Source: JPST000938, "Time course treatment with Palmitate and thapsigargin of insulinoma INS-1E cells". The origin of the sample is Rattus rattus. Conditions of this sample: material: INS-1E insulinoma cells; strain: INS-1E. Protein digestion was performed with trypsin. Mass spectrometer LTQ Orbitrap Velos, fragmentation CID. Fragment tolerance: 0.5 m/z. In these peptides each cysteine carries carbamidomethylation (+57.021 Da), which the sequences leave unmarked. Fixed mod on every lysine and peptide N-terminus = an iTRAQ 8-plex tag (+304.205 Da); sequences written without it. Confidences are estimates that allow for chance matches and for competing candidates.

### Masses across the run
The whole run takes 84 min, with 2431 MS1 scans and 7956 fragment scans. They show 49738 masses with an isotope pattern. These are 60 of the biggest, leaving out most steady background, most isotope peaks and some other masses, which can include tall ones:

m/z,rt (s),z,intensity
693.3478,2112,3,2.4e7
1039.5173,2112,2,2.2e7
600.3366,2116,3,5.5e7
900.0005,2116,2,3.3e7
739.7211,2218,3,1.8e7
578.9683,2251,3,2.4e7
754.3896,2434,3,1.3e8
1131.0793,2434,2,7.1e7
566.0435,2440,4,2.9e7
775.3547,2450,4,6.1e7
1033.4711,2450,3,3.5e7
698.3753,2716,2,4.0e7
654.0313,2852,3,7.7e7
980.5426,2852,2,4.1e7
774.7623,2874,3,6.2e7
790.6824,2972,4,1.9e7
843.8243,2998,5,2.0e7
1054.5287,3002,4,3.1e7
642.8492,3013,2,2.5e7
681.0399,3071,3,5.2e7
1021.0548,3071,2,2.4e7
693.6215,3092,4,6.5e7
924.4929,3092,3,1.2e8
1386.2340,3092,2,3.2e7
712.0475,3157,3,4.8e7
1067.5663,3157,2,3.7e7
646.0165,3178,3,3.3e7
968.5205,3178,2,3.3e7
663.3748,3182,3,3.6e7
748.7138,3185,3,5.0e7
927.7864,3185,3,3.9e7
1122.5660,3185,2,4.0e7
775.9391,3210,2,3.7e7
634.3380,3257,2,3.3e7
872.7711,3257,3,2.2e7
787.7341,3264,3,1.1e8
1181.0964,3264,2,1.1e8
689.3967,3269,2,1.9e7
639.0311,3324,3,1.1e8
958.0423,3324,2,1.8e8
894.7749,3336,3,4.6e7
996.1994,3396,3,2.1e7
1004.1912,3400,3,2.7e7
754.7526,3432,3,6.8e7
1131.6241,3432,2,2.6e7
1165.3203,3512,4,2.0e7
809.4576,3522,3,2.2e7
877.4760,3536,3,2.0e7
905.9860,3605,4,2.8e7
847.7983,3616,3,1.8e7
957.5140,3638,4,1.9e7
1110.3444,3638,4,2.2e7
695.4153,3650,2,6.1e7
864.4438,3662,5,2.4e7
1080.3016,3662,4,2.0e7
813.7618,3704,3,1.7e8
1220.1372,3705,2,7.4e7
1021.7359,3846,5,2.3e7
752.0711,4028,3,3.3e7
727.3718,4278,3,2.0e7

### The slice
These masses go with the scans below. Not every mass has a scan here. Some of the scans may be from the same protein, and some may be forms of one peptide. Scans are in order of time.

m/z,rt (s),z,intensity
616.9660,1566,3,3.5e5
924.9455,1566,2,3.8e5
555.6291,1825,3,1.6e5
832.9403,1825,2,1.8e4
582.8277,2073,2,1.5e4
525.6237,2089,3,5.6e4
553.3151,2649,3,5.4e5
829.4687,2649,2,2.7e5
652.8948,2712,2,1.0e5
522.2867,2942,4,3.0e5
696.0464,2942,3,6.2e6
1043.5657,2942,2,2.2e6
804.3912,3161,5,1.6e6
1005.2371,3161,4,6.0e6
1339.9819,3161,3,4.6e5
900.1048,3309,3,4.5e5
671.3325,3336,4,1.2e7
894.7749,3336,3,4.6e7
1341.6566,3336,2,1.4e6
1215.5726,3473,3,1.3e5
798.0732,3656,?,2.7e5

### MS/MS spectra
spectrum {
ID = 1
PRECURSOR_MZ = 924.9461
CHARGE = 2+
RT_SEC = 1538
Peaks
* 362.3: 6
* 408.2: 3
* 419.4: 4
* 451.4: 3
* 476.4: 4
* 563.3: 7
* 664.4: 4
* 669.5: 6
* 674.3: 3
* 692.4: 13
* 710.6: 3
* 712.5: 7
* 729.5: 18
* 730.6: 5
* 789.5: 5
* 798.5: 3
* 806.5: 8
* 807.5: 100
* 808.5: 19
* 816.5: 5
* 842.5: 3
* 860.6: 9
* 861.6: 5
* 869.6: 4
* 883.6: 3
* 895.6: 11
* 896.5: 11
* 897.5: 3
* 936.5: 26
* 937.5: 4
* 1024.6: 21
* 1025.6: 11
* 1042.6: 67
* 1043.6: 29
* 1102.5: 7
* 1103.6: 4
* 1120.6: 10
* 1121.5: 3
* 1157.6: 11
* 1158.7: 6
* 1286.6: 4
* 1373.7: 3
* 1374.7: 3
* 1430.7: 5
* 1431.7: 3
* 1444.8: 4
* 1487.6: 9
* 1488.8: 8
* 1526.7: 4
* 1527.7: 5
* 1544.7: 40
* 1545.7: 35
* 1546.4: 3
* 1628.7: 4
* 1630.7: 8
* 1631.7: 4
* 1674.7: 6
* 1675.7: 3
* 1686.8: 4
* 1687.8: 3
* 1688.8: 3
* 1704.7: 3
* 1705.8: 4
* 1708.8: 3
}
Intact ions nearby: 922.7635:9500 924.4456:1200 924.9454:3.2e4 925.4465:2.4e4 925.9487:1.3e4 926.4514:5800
Peak annotations:
729.5	y7
816.5	y8 +S
1042.6	y10 +EP
1157.6	y11 +D
1286.6	y12 +E
1373.7	y13 +S
1430.7	y14 +G
1487.6	y15 +G
362.3	b1 +G
419.4	b2 +G
476.4	b3 +G
563.3	b4 +S
692.4	b5 +E
807.5	b6 +D
936.5	b7 +E
1120.6	b9 +PS
1444.8	b13
1674.7	b15 +TE
798.5	y8-H2O
895.6	y9-H2O
896.5	y9-NH3
1024.6	y10-H2O
674.3	b5-H2O
789.5	b6-H2O
1102.5	b9-H2O
1527.7	b14-H2O
664.4	a5
730.6	y7 13C
808.5	b6 13C
897.5	y9-NH3 13C
937.5	b7 13C
1025.6	y10-H2O 13C
1043.6	y10 13C
1103.6	b9-H2O 13C
1121.5	b9 13C
1158.7	y11 13C
1374.7	y13 13C
1431.7	y14 13C
1488.8	y15 13C
1675.7	b15 13C
Proposed peptide: GGGSEDEPSPGGLTER
Reliability: very strong, 99%
From: mRNA cap guanine-N(7) methyltransferase (Rnmt, Q5U2U7, Rattus norvegicus)

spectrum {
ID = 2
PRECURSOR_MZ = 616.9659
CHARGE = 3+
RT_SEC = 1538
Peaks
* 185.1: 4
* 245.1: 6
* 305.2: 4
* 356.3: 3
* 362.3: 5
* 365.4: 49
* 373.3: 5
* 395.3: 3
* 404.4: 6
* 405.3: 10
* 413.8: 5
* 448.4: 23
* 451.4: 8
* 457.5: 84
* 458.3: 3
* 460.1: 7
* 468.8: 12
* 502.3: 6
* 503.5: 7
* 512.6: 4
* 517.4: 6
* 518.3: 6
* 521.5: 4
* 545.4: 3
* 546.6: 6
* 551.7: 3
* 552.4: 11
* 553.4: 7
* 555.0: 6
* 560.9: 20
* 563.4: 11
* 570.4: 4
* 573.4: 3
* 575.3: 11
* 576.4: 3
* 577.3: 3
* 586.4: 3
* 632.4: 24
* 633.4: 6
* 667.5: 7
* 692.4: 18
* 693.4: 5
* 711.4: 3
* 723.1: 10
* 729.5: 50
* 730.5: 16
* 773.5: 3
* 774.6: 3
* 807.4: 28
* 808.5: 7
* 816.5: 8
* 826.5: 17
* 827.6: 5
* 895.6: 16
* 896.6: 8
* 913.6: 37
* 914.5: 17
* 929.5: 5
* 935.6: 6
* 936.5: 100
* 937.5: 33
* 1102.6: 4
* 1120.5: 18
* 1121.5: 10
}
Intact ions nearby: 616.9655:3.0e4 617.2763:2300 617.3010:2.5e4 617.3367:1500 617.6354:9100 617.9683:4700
The same neutral mass as scan 1, in a different charge state and at about the same time. Shared peaks include that scan's b1, b4, b5, b6, b7, b9, y7 and y8.
Peak annotations:
405.3	y3 +TER
575.3	y5 +GL
632.4	y6 +G
729.5	y7 +P
365.4	y7++
816.5	y8 +S
913.6	y9 +P
457.5	y9++
362.3	b1 +G
563.4	b4 +GGS
692.4	b5 +E
807.4	b6 +D
936.5	b7 +E
468.8	b7++
517.4	b8++ +P
1120.5	b9 +S
560.9	b9++
723.1	b13++
773.5	b14++ +T
711.4	y7-H2O
895.6	y9-H2O
545.4	b4-H2O
448.4	a3 or y9-H2O++
576.4	y5 13C
633.4	y6 13C
693.4	b5 13C
730.5	y7 13C
808.5	b6 13C
914.5	y9 13C
937.5	b7 13C
1121.5	b9 13C
Proposed peptide: GGGSEDEPSPGGLTER
Reliability: very strong, 99%
From: mRNA cap guanine-N(7) methyltransferase (Rnmt, Q5U2U7, Rattus norvegicus)

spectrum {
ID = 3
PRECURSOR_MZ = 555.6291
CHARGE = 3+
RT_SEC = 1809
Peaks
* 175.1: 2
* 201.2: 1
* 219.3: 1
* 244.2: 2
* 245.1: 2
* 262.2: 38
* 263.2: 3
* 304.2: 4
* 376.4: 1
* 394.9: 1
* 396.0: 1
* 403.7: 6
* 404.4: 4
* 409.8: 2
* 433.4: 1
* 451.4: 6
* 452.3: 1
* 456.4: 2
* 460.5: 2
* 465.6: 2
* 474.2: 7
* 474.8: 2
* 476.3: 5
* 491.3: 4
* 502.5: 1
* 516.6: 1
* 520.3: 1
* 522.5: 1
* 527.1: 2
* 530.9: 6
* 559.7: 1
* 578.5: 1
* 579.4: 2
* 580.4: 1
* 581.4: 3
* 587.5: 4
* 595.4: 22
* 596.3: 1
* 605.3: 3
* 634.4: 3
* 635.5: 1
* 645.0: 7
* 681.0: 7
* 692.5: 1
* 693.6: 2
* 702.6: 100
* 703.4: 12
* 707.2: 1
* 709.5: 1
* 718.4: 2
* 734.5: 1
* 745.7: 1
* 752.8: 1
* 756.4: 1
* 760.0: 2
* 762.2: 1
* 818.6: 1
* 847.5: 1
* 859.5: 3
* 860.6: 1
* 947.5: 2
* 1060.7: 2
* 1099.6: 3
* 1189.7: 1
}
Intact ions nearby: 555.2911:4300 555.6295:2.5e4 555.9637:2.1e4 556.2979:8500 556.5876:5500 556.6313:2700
Peak annotations:
175.1	y1 +R
262.2	y2 +S
476.3	y4 +VD
605.3	y5 +E
718.4	y6 +I
847.5	y7 +E
404.4	b1 +V
409.8	b4++ +REE
474.2	b5++ +E
530.9	b6++ +I
1189.7	b7 +E
595.4	b7++
645.0	b8++ +V
702.6	b9++ +D
245.1	y2-NH3
Proposed peptide: VREEEIEVDSR
Reliability: very strong, 99%
From: Nucleolar and coiled-body phosphoprotein 1 (Nolc1, P41777, Rattus norvegicus)

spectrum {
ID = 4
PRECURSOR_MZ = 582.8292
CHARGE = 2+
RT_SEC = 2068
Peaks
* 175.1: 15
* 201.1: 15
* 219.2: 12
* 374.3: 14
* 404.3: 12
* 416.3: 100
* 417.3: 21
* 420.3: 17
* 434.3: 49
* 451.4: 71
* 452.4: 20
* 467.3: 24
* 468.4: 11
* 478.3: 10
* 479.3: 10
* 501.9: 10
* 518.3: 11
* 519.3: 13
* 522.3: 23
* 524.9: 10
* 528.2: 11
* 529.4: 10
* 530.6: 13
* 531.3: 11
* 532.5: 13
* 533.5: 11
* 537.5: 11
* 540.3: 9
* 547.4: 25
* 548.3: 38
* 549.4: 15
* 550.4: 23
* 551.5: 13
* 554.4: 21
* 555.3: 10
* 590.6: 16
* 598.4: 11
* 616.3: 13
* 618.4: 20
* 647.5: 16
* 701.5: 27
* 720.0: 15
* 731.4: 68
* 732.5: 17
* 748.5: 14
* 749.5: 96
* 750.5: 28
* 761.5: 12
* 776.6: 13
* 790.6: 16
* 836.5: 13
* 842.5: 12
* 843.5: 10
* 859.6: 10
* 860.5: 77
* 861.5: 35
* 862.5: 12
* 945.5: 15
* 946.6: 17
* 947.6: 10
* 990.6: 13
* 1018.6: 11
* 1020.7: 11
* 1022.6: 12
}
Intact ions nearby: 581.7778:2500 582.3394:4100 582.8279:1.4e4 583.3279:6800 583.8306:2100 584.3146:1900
Peak annotations:
175.1	y1 +R
416.3	y3 +LQ
531.3	y4 +D
618.4	y5 +S
731.4	y6 +L
434.3	b1 +E
547.4	b2 +L
749.5	b4 +SD
990.6	b6 +LQ
616.3	b3-H2O
519.3	a2
417.3	y3 13C
732.5	y6 13C
750.5	b4 13C
Proposed peptide: ELSDLQR
Reliability: weak, 50%
Other contenders: EISDIQR - weak, 50%
From: Ubiquitin-conjugating enzyme E2 D1 (Ube2d1, D3ZDK2, Rattus norvegicus)

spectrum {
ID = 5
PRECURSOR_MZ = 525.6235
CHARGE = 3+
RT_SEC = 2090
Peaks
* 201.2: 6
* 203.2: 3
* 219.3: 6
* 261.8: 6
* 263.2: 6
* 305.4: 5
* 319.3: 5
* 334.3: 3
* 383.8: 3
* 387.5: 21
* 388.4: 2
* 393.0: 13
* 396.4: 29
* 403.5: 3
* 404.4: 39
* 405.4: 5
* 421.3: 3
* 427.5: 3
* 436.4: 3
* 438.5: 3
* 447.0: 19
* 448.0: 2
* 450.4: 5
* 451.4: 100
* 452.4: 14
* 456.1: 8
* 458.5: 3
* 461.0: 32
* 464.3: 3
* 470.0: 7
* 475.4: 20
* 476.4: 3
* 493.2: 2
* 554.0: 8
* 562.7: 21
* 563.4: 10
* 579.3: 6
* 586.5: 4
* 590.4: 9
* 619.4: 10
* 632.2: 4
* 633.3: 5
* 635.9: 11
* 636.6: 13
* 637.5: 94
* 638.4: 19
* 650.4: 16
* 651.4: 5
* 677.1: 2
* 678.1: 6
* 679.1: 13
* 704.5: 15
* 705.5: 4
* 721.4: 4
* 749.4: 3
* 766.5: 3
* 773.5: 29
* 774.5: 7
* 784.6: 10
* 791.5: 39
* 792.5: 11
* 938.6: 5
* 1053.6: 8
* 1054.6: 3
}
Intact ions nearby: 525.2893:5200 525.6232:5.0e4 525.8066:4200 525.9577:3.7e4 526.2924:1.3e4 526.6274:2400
Peak annotations:
451.4	y1 +K
261.8	y2++ +A
637.5	y3 +D
319.3	y3++
784.6	y4 +F
393.0	y4++
436.4	y5++ +S
586.5	y8++ +ADN
404.4	b1 +V
475.4	b2 +A
590.4	b3 +D
704.5	b4 +N
791.5	b5 +S
396.4	b5++
938.6	b6 +F
470.0	b6++
1053.6	b7 +D
562.7	b8++ +A
619.4	y3-H2O
766.5	y4-H2O
773.5	b5-H2O
387.5	b5-H2O++
461.0	b6-H2O++
554.0	b8-H2O++
405.4	b1 13C
452.4	y1 13C
476.4	b2 13C
638.4	y3 13C
705.5	b4 13C
792.5	b5 13C
1054.6	b7 13C
Proposed peptide: VADNSFDAK
Reliability: very strong, 99%
From: Nucleolar and coiled-body phosphoprotein 1 (Nolc1, P41777, Rattus norvegicus)

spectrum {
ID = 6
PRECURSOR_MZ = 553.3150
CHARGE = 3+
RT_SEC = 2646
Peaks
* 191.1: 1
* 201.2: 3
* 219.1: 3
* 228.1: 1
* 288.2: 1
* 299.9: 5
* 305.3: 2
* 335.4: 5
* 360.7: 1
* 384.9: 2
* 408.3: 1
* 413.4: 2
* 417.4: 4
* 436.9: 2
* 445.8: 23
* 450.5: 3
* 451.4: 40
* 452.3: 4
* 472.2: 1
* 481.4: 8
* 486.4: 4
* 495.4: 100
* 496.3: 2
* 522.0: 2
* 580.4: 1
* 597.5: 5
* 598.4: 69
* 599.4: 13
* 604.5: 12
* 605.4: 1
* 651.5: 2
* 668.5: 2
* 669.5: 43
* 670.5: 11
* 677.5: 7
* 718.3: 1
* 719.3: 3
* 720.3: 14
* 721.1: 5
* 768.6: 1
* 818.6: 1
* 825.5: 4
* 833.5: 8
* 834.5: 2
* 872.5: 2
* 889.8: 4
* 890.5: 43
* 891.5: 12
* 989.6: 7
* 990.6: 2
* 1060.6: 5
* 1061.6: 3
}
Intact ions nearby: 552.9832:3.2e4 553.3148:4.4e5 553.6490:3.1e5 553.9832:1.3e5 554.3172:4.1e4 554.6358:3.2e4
Peak annotations:
451.4	y1 +K
598.4	y2 +F
299.9	y2++
669.5	y3 +A
335.4	y3++
825.5	y5 +GV
413.4	y5++
720.3	b4
833.5	b5 +L
417.4	b5++
890.5	b6 +G
445.8	b6++
989.6	b7 +V
495.4	b7++
1060.6	b8 +A
604.5	b9++ +F
436.9	b6-H2O++
486.4	b7-H2O++
452.3	y1 13C
599.4	y2 13C
670.5	y3 13C
834.5	b5 13C
891.5	b6 13C
990.6	b7 13C
1061.6	b8 13C
Proposed peptide: N(deam)GQDLGVAFK
Reliability: strong, 95%
From: Heterogeneous nuclear ribonucleoprotein U (Hnrnpu, Q6IMY8, Rattus norvegicus)

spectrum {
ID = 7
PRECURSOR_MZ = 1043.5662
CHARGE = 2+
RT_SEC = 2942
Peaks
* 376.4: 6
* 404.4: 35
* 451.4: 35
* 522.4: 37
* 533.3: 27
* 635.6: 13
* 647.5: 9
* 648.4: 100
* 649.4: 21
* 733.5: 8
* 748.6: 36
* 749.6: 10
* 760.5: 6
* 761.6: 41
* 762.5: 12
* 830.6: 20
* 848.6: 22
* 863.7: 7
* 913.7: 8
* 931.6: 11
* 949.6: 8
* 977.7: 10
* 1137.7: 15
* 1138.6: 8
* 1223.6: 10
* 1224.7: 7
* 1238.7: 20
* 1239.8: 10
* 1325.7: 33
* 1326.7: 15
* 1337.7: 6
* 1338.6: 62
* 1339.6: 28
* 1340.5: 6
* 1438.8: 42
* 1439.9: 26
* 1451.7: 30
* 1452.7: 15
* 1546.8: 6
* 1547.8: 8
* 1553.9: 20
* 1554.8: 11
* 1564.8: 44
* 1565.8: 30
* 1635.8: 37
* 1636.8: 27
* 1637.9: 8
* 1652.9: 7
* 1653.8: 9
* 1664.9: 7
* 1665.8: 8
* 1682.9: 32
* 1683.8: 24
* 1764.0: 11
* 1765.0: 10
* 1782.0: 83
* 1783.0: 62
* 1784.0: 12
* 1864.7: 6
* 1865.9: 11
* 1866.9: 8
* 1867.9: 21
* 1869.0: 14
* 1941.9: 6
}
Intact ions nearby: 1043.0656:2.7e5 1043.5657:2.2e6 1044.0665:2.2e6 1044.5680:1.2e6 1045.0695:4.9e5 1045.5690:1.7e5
Peak annotations:
451.4	y1 +K
522.4	y2 +A
635.6	y3 +I
748.6	y4 +L
863.7	y5 +D
977.7	y6 +N
1137.7	y7 +C
1238.7	y8 +T
1325.7	y9 +S
1438.8	y10 +L
1553.9	y11 +D
1682.9	y12 +E
404.4	b1 +V
533.3	b2 +E
648.4	b3 +D
761.6	b4 +L
848.6	b5 +S
949.6	b6 +T
1223.6	b8 +CN
1338.6	b9 +D
1451.7	b10 +L
1564.8	b11 +I
1635.8	b12 +A
1664.9	y12-H2O
1665.8	y12-NH3
830.6	b5-H2O
931.6	b6-H2O
1546.8	b11-H2O
1547.8	b11-NH3
376.4	a1
733.5	a4
649.4	b3 13C
749.6	y4 13C
762.5	b4 13C
1138.6	y7 13C
1224.7	b8 13C
1239.8	y8 13C
1326.7	y9 13C
1339.6	b9 13C
1439.9	y10 13C
1452.7	b10 13C
1554.8	y11 13C
1565.8	b11 13C
1636.8	b12 13C
1683.8	y12 13C
Proposed peptide: VEDLSTCNDLIAK
Reliability: very strong, 99%
From: Oxysterol-binding protein (Osbp, D4A9D8, Rattus norvegicus)

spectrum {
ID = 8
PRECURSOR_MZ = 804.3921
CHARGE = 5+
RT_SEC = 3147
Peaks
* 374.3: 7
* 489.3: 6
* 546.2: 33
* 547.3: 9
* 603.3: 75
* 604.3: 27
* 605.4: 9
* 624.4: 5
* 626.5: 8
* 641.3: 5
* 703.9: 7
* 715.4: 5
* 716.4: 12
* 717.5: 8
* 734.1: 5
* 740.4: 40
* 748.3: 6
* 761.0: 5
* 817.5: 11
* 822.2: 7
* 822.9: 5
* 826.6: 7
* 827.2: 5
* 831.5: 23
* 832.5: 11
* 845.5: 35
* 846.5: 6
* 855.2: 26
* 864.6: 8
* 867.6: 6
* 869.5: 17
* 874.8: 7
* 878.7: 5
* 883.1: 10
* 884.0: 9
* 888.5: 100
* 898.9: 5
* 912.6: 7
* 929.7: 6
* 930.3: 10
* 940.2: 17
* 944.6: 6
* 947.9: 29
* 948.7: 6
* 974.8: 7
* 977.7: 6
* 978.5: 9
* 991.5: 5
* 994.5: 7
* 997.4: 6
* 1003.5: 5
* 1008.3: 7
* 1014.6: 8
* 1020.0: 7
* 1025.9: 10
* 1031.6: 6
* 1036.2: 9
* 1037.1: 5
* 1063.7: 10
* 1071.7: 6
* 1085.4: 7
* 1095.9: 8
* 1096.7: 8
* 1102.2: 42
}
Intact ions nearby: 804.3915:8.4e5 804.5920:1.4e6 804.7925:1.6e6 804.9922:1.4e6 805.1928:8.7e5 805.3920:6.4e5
Peak annotations:
374.3	y4
489.3	y5 +D
546.2	y6 +G
603.3	y7 +G
716.4	y8 +L
831.5	y9 +D
944.6	y10 +L
1031.6	y11 +S
1036.2	y22++
817.5	b12++
740.4	b18+++
845.5	b21+++ +PAM(ox)
888.5	b22+++ +E
547.3	y6 13C
604.3	y7 13C
832.5	y9 13C
Proposed peptide: ADLM(ox)DRLQAALDNEAGGRPAM(ox)EPGNGSLDLGGDAAGR
Reliability: very strong, 98%
From: Heterogeneous nuclear ribonucleoprotein U (Hnrnpu, Q6IMY8, Rattus norvegicus)

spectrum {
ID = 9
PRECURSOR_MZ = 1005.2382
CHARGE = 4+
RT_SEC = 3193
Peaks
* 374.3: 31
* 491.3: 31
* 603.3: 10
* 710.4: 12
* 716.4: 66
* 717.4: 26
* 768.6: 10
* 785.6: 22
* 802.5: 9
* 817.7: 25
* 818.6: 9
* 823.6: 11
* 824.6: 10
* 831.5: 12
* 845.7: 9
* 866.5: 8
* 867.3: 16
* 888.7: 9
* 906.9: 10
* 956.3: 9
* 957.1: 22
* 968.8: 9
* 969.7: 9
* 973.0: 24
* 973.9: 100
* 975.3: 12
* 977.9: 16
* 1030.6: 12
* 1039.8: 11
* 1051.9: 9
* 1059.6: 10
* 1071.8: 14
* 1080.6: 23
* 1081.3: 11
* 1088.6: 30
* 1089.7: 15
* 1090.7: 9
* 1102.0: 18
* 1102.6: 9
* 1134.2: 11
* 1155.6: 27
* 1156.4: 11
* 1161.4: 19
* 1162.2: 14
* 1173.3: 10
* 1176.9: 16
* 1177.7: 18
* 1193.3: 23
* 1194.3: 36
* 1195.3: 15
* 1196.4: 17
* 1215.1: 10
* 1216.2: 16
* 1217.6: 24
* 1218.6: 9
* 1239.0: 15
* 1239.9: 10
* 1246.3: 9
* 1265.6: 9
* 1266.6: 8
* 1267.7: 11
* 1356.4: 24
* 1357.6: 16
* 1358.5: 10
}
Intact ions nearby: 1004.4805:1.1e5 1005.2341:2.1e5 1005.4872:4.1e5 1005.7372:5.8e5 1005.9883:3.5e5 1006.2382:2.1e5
The same neutral mass as scan 8, at another charge. Shared peaks include scan 8's b12++, y4, y7, y8 and y9.
Peak annotations:
374.3	y4
603.3	y7 +GGD
716.4	y8 +L
831.5	y9 +D
1088.6	y12 +GSL
1071.8	y23++
1193.3	y25++ +NE
491.3	b2 +AD
866.5	b5 +LM(ox)D
817.7	b12++
717.4	y8 13C
1089.7	y12 13C
Proposed peptide: ADLM(ox)DRLQAALDNEAGGRPAM(ox)EPGNGSLDLGGDAAGR
Reliability: strong, 90%
From: Heterogeneous nuclear ribonucleoprotein U (Hnrnpu, Q6IMY8, Rattus norvegicus)

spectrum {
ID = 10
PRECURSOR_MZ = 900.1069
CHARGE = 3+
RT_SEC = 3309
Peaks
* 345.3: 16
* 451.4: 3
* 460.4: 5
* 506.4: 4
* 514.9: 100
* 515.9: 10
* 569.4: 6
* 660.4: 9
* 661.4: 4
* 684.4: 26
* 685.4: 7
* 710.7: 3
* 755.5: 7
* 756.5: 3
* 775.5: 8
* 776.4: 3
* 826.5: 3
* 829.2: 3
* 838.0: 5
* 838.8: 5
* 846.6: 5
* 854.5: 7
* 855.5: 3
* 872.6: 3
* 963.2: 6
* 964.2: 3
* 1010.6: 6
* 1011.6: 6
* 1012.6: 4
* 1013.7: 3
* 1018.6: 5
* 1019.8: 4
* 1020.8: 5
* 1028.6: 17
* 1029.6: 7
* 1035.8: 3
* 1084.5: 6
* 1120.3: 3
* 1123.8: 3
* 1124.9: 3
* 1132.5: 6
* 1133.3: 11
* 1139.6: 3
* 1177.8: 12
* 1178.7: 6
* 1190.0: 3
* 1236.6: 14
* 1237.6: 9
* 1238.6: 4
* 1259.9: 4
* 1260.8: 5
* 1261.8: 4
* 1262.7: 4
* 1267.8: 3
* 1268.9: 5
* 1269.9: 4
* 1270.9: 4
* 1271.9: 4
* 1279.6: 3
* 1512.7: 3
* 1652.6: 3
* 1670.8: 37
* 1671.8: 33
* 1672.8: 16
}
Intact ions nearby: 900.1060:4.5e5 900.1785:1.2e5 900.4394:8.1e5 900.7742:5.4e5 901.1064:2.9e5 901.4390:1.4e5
Peak annotations:
345.3	y3 +AVR
460.4	y4 +D
660.4	y6 +AE
775.5	y7 +D
1028.6	y9 +PR
514.9	y9++
710.7	y12++ +FED
1035.8	y18++
1279.6	b9
1670.8	b12 +FED
1120.3	b17++
1177.8	b18++ +D
1010.6	y9-H2O
661.4	y6 13C
776.4	y7 13C
1029.6	y9 13C
1671.8	b12 13C
Proposed peptide: NPP(ox)GFAFVEFEDPRDAEDAVR
Reliability: very weak, 30%
Other contenders: something unlisted - moderate, 70%
From: a variant or close relative of Serine/arginine-rich splicing factor 3 (Srsf3, Q0ZFS8, Rattus norvegicus), if the peptide is right

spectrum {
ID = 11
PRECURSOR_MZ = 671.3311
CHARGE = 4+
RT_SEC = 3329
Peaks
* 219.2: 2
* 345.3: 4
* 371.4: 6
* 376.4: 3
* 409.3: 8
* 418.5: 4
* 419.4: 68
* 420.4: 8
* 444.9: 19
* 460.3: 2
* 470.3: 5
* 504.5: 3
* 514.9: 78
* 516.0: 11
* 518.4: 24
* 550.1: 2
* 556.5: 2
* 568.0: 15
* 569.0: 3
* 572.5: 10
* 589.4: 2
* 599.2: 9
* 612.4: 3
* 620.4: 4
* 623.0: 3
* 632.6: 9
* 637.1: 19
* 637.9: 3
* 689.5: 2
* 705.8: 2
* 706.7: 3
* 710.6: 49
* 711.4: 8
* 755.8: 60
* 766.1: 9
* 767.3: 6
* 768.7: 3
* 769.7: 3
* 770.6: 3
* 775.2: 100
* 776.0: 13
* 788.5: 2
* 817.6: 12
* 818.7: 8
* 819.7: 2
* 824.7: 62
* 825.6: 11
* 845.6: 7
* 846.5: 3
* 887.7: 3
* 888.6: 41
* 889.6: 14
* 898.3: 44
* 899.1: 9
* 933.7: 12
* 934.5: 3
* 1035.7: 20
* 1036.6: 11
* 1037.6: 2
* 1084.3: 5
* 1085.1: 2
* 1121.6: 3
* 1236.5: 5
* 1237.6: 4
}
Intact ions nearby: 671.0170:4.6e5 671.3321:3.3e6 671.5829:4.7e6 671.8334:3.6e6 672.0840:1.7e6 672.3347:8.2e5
Peak annotations:
345.3	y3 +AVR
460.3	y4 +D
589.4	y5 +E
514.9	y9++
572.5	y10++ +D
637.1	y11++ +E
710.6	y12++ +F
775.2	y13++ +E
824.7	y14++ +V
898.3	y15++ +F
599.2	y15+++
933.7	y16++ +A
1084.3	y19++ +PGF
755.8	y20+++ +P
419.4	b1 +N
817.6	b5
888.6	b6 +A
444.9	b6++
1035.7	b7 +F
518.4	b7++
568.0	b8++ +V
632.6	b9++ +E
766.1	y13-H2O++
420.4	b1 13C
818.7	b5 13C
889.6	b6 13C
1036.6	b7 13C
Proposed peptide: NPPGFAFVEFEDPRDAEDAVR
Reliability: very strong, 99%
From: a variant or close relative of Serine/arginine-rich splicing factor 3 (Srsf3, Q0ZFS8, Rattus norvegicus)

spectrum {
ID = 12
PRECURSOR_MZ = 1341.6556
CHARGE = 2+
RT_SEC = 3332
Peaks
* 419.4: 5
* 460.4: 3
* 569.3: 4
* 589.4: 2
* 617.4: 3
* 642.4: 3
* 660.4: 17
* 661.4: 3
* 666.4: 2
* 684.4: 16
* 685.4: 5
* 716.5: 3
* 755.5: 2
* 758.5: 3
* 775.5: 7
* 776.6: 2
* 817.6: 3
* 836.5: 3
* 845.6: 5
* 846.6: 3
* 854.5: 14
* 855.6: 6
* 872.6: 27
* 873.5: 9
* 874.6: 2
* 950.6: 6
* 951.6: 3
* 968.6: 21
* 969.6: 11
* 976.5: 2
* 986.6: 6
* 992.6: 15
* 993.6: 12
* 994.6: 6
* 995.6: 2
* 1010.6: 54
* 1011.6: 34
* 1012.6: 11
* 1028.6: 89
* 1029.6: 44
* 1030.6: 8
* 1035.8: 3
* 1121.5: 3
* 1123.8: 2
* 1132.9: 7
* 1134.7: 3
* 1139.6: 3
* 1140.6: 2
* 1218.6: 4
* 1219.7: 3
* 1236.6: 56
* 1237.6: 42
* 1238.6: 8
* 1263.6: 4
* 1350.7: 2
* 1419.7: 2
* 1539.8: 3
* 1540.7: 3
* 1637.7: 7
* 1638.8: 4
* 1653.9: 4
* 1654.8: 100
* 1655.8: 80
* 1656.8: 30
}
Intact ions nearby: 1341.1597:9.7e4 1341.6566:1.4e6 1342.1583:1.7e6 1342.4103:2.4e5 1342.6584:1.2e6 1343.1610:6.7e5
Same neutral mass as scan 11, at another charge and at about the same time. The peaks in common include scan 11's b1, b5, y4 and y5.
Peak annotations:
460.4	y4
589.4	y5 +E
660.4	y6 +A
775.5	y7 +D
1028.6	y9 +PR
1419.7	y12 +FED
1132.9	y20++
419.4	b1 +N
817.6	b5
1134.7	b8 +AFV
1263.6	b9 +E
1539.8	b11 +FE
1654.8	b12 +D
758.5	y7-NH3
1010.6	y9-H2O
1637.7	b12-NH3
661.4	y6 13C
776.6	y7 13C
1011.6	y9-H2O 13C
1029.6	y9 13C
1540.7	b11 13C
1638.8	b12-NH3 13C
1655.8	b12 13C
Proposed peptide: NPPGFAFVEFEDPRDAEDAVR
Reliability: very strong, 99%
From: a variant or close relative of Serine/arginine-rich splicing factor 3 (Srsf3, Q0ZFS8, Rattus norvegicus)

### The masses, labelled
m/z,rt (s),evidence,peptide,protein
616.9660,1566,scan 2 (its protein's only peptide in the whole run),GGGSEDEPSPGGLTER,Rnmt (rests on one peptide)
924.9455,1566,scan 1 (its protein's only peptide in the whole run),GGGSEDEPSPGGLTER,Rnmt (rests on one peptide)
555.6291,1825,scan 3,VREEEIEVDSR,Nolc1
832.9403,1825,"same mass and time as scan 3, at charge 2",VREEEIEVDSR,Nolc1
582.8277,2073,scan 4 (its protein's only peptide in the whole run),ELSDLQR (I or L uncertain),Ube2d1 (rests on one peptide)
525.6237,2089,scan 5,VADNSFDAK,Nolc1
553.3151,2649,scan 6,N(deam)GQDLGVAFK,Hnrnpu
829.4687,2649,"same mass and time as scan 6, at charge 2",N(deam)GQDLGVAFK,Hnrnpu
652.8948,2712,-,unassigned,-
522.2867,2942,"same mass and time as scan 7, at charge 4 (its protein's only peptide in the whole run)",VEDLSTCNDLIAK,Osbp (rests on one peptide)
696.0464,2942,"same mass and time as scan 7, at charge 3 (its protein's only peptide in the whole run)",VEDLSTCNDLIAK,Osbp (rests on one peptide)
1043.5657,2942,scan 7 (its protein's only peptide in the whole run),VEDLSTCNDLIAK,Osbp (rests on one peptide)
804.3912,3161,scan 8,ADLM(ox)DRLQAALDNEAGGRPAM(ox)EPGNGSLDLGGDAAGR,Hnrnpu
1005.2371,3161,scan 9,ADLM(ox)DRLQAALDNEAGGRPAM(ox)EPGNGSLDLGGDAAGR,Hnrnpu
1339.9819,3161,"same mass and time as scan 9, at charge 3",ADLM(ox)DRLQAALDNEAGGRPAM(ox)EPGNGSLDLGGDAAGR,Hnrnpu
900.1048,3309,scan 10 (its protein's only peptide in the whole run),NPP(ox)GFAFVEFEDPRDAEDAVR (only a guess),"a variant or close relative of Srsf3, if the peptide is right (rests on one peptide)"
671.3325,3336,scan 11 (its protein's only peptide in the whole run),NPPGFAFVEFEDPRDAEDAVR,a variant or close relative of Srsf3 (rests on one peptide)
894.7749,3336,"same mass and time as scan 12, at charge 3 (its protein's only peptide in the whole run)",NPPGFAFVEFEDPRDAEDAVR,a variant or close relative of Srsf3 (rests on one peptide)
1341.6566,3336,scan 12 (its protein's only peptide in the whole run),NPPGFAFVEFEDPRDAEDAVR,a variant or close relative of Srsf3 (rests on one peptide)
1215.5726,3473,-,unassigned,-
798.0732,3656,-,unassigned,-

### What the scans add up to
- Scans 3 and 5: 2 peptides of Nucleolar and coiled-body phosphoprotein 1 (Nolc1, P41777, Rattus norvegicus). These scans cover residues 633-652 of its 704 residues.
- Scans 6, 8 and 9: 2 peptides of Heterogeneous nuclear ribonucleoprotein U (Hnrnpu, Q6IMY8, Rattus norvegicus). These scans cover residues 32-68 and 398-407 of its 798 residues.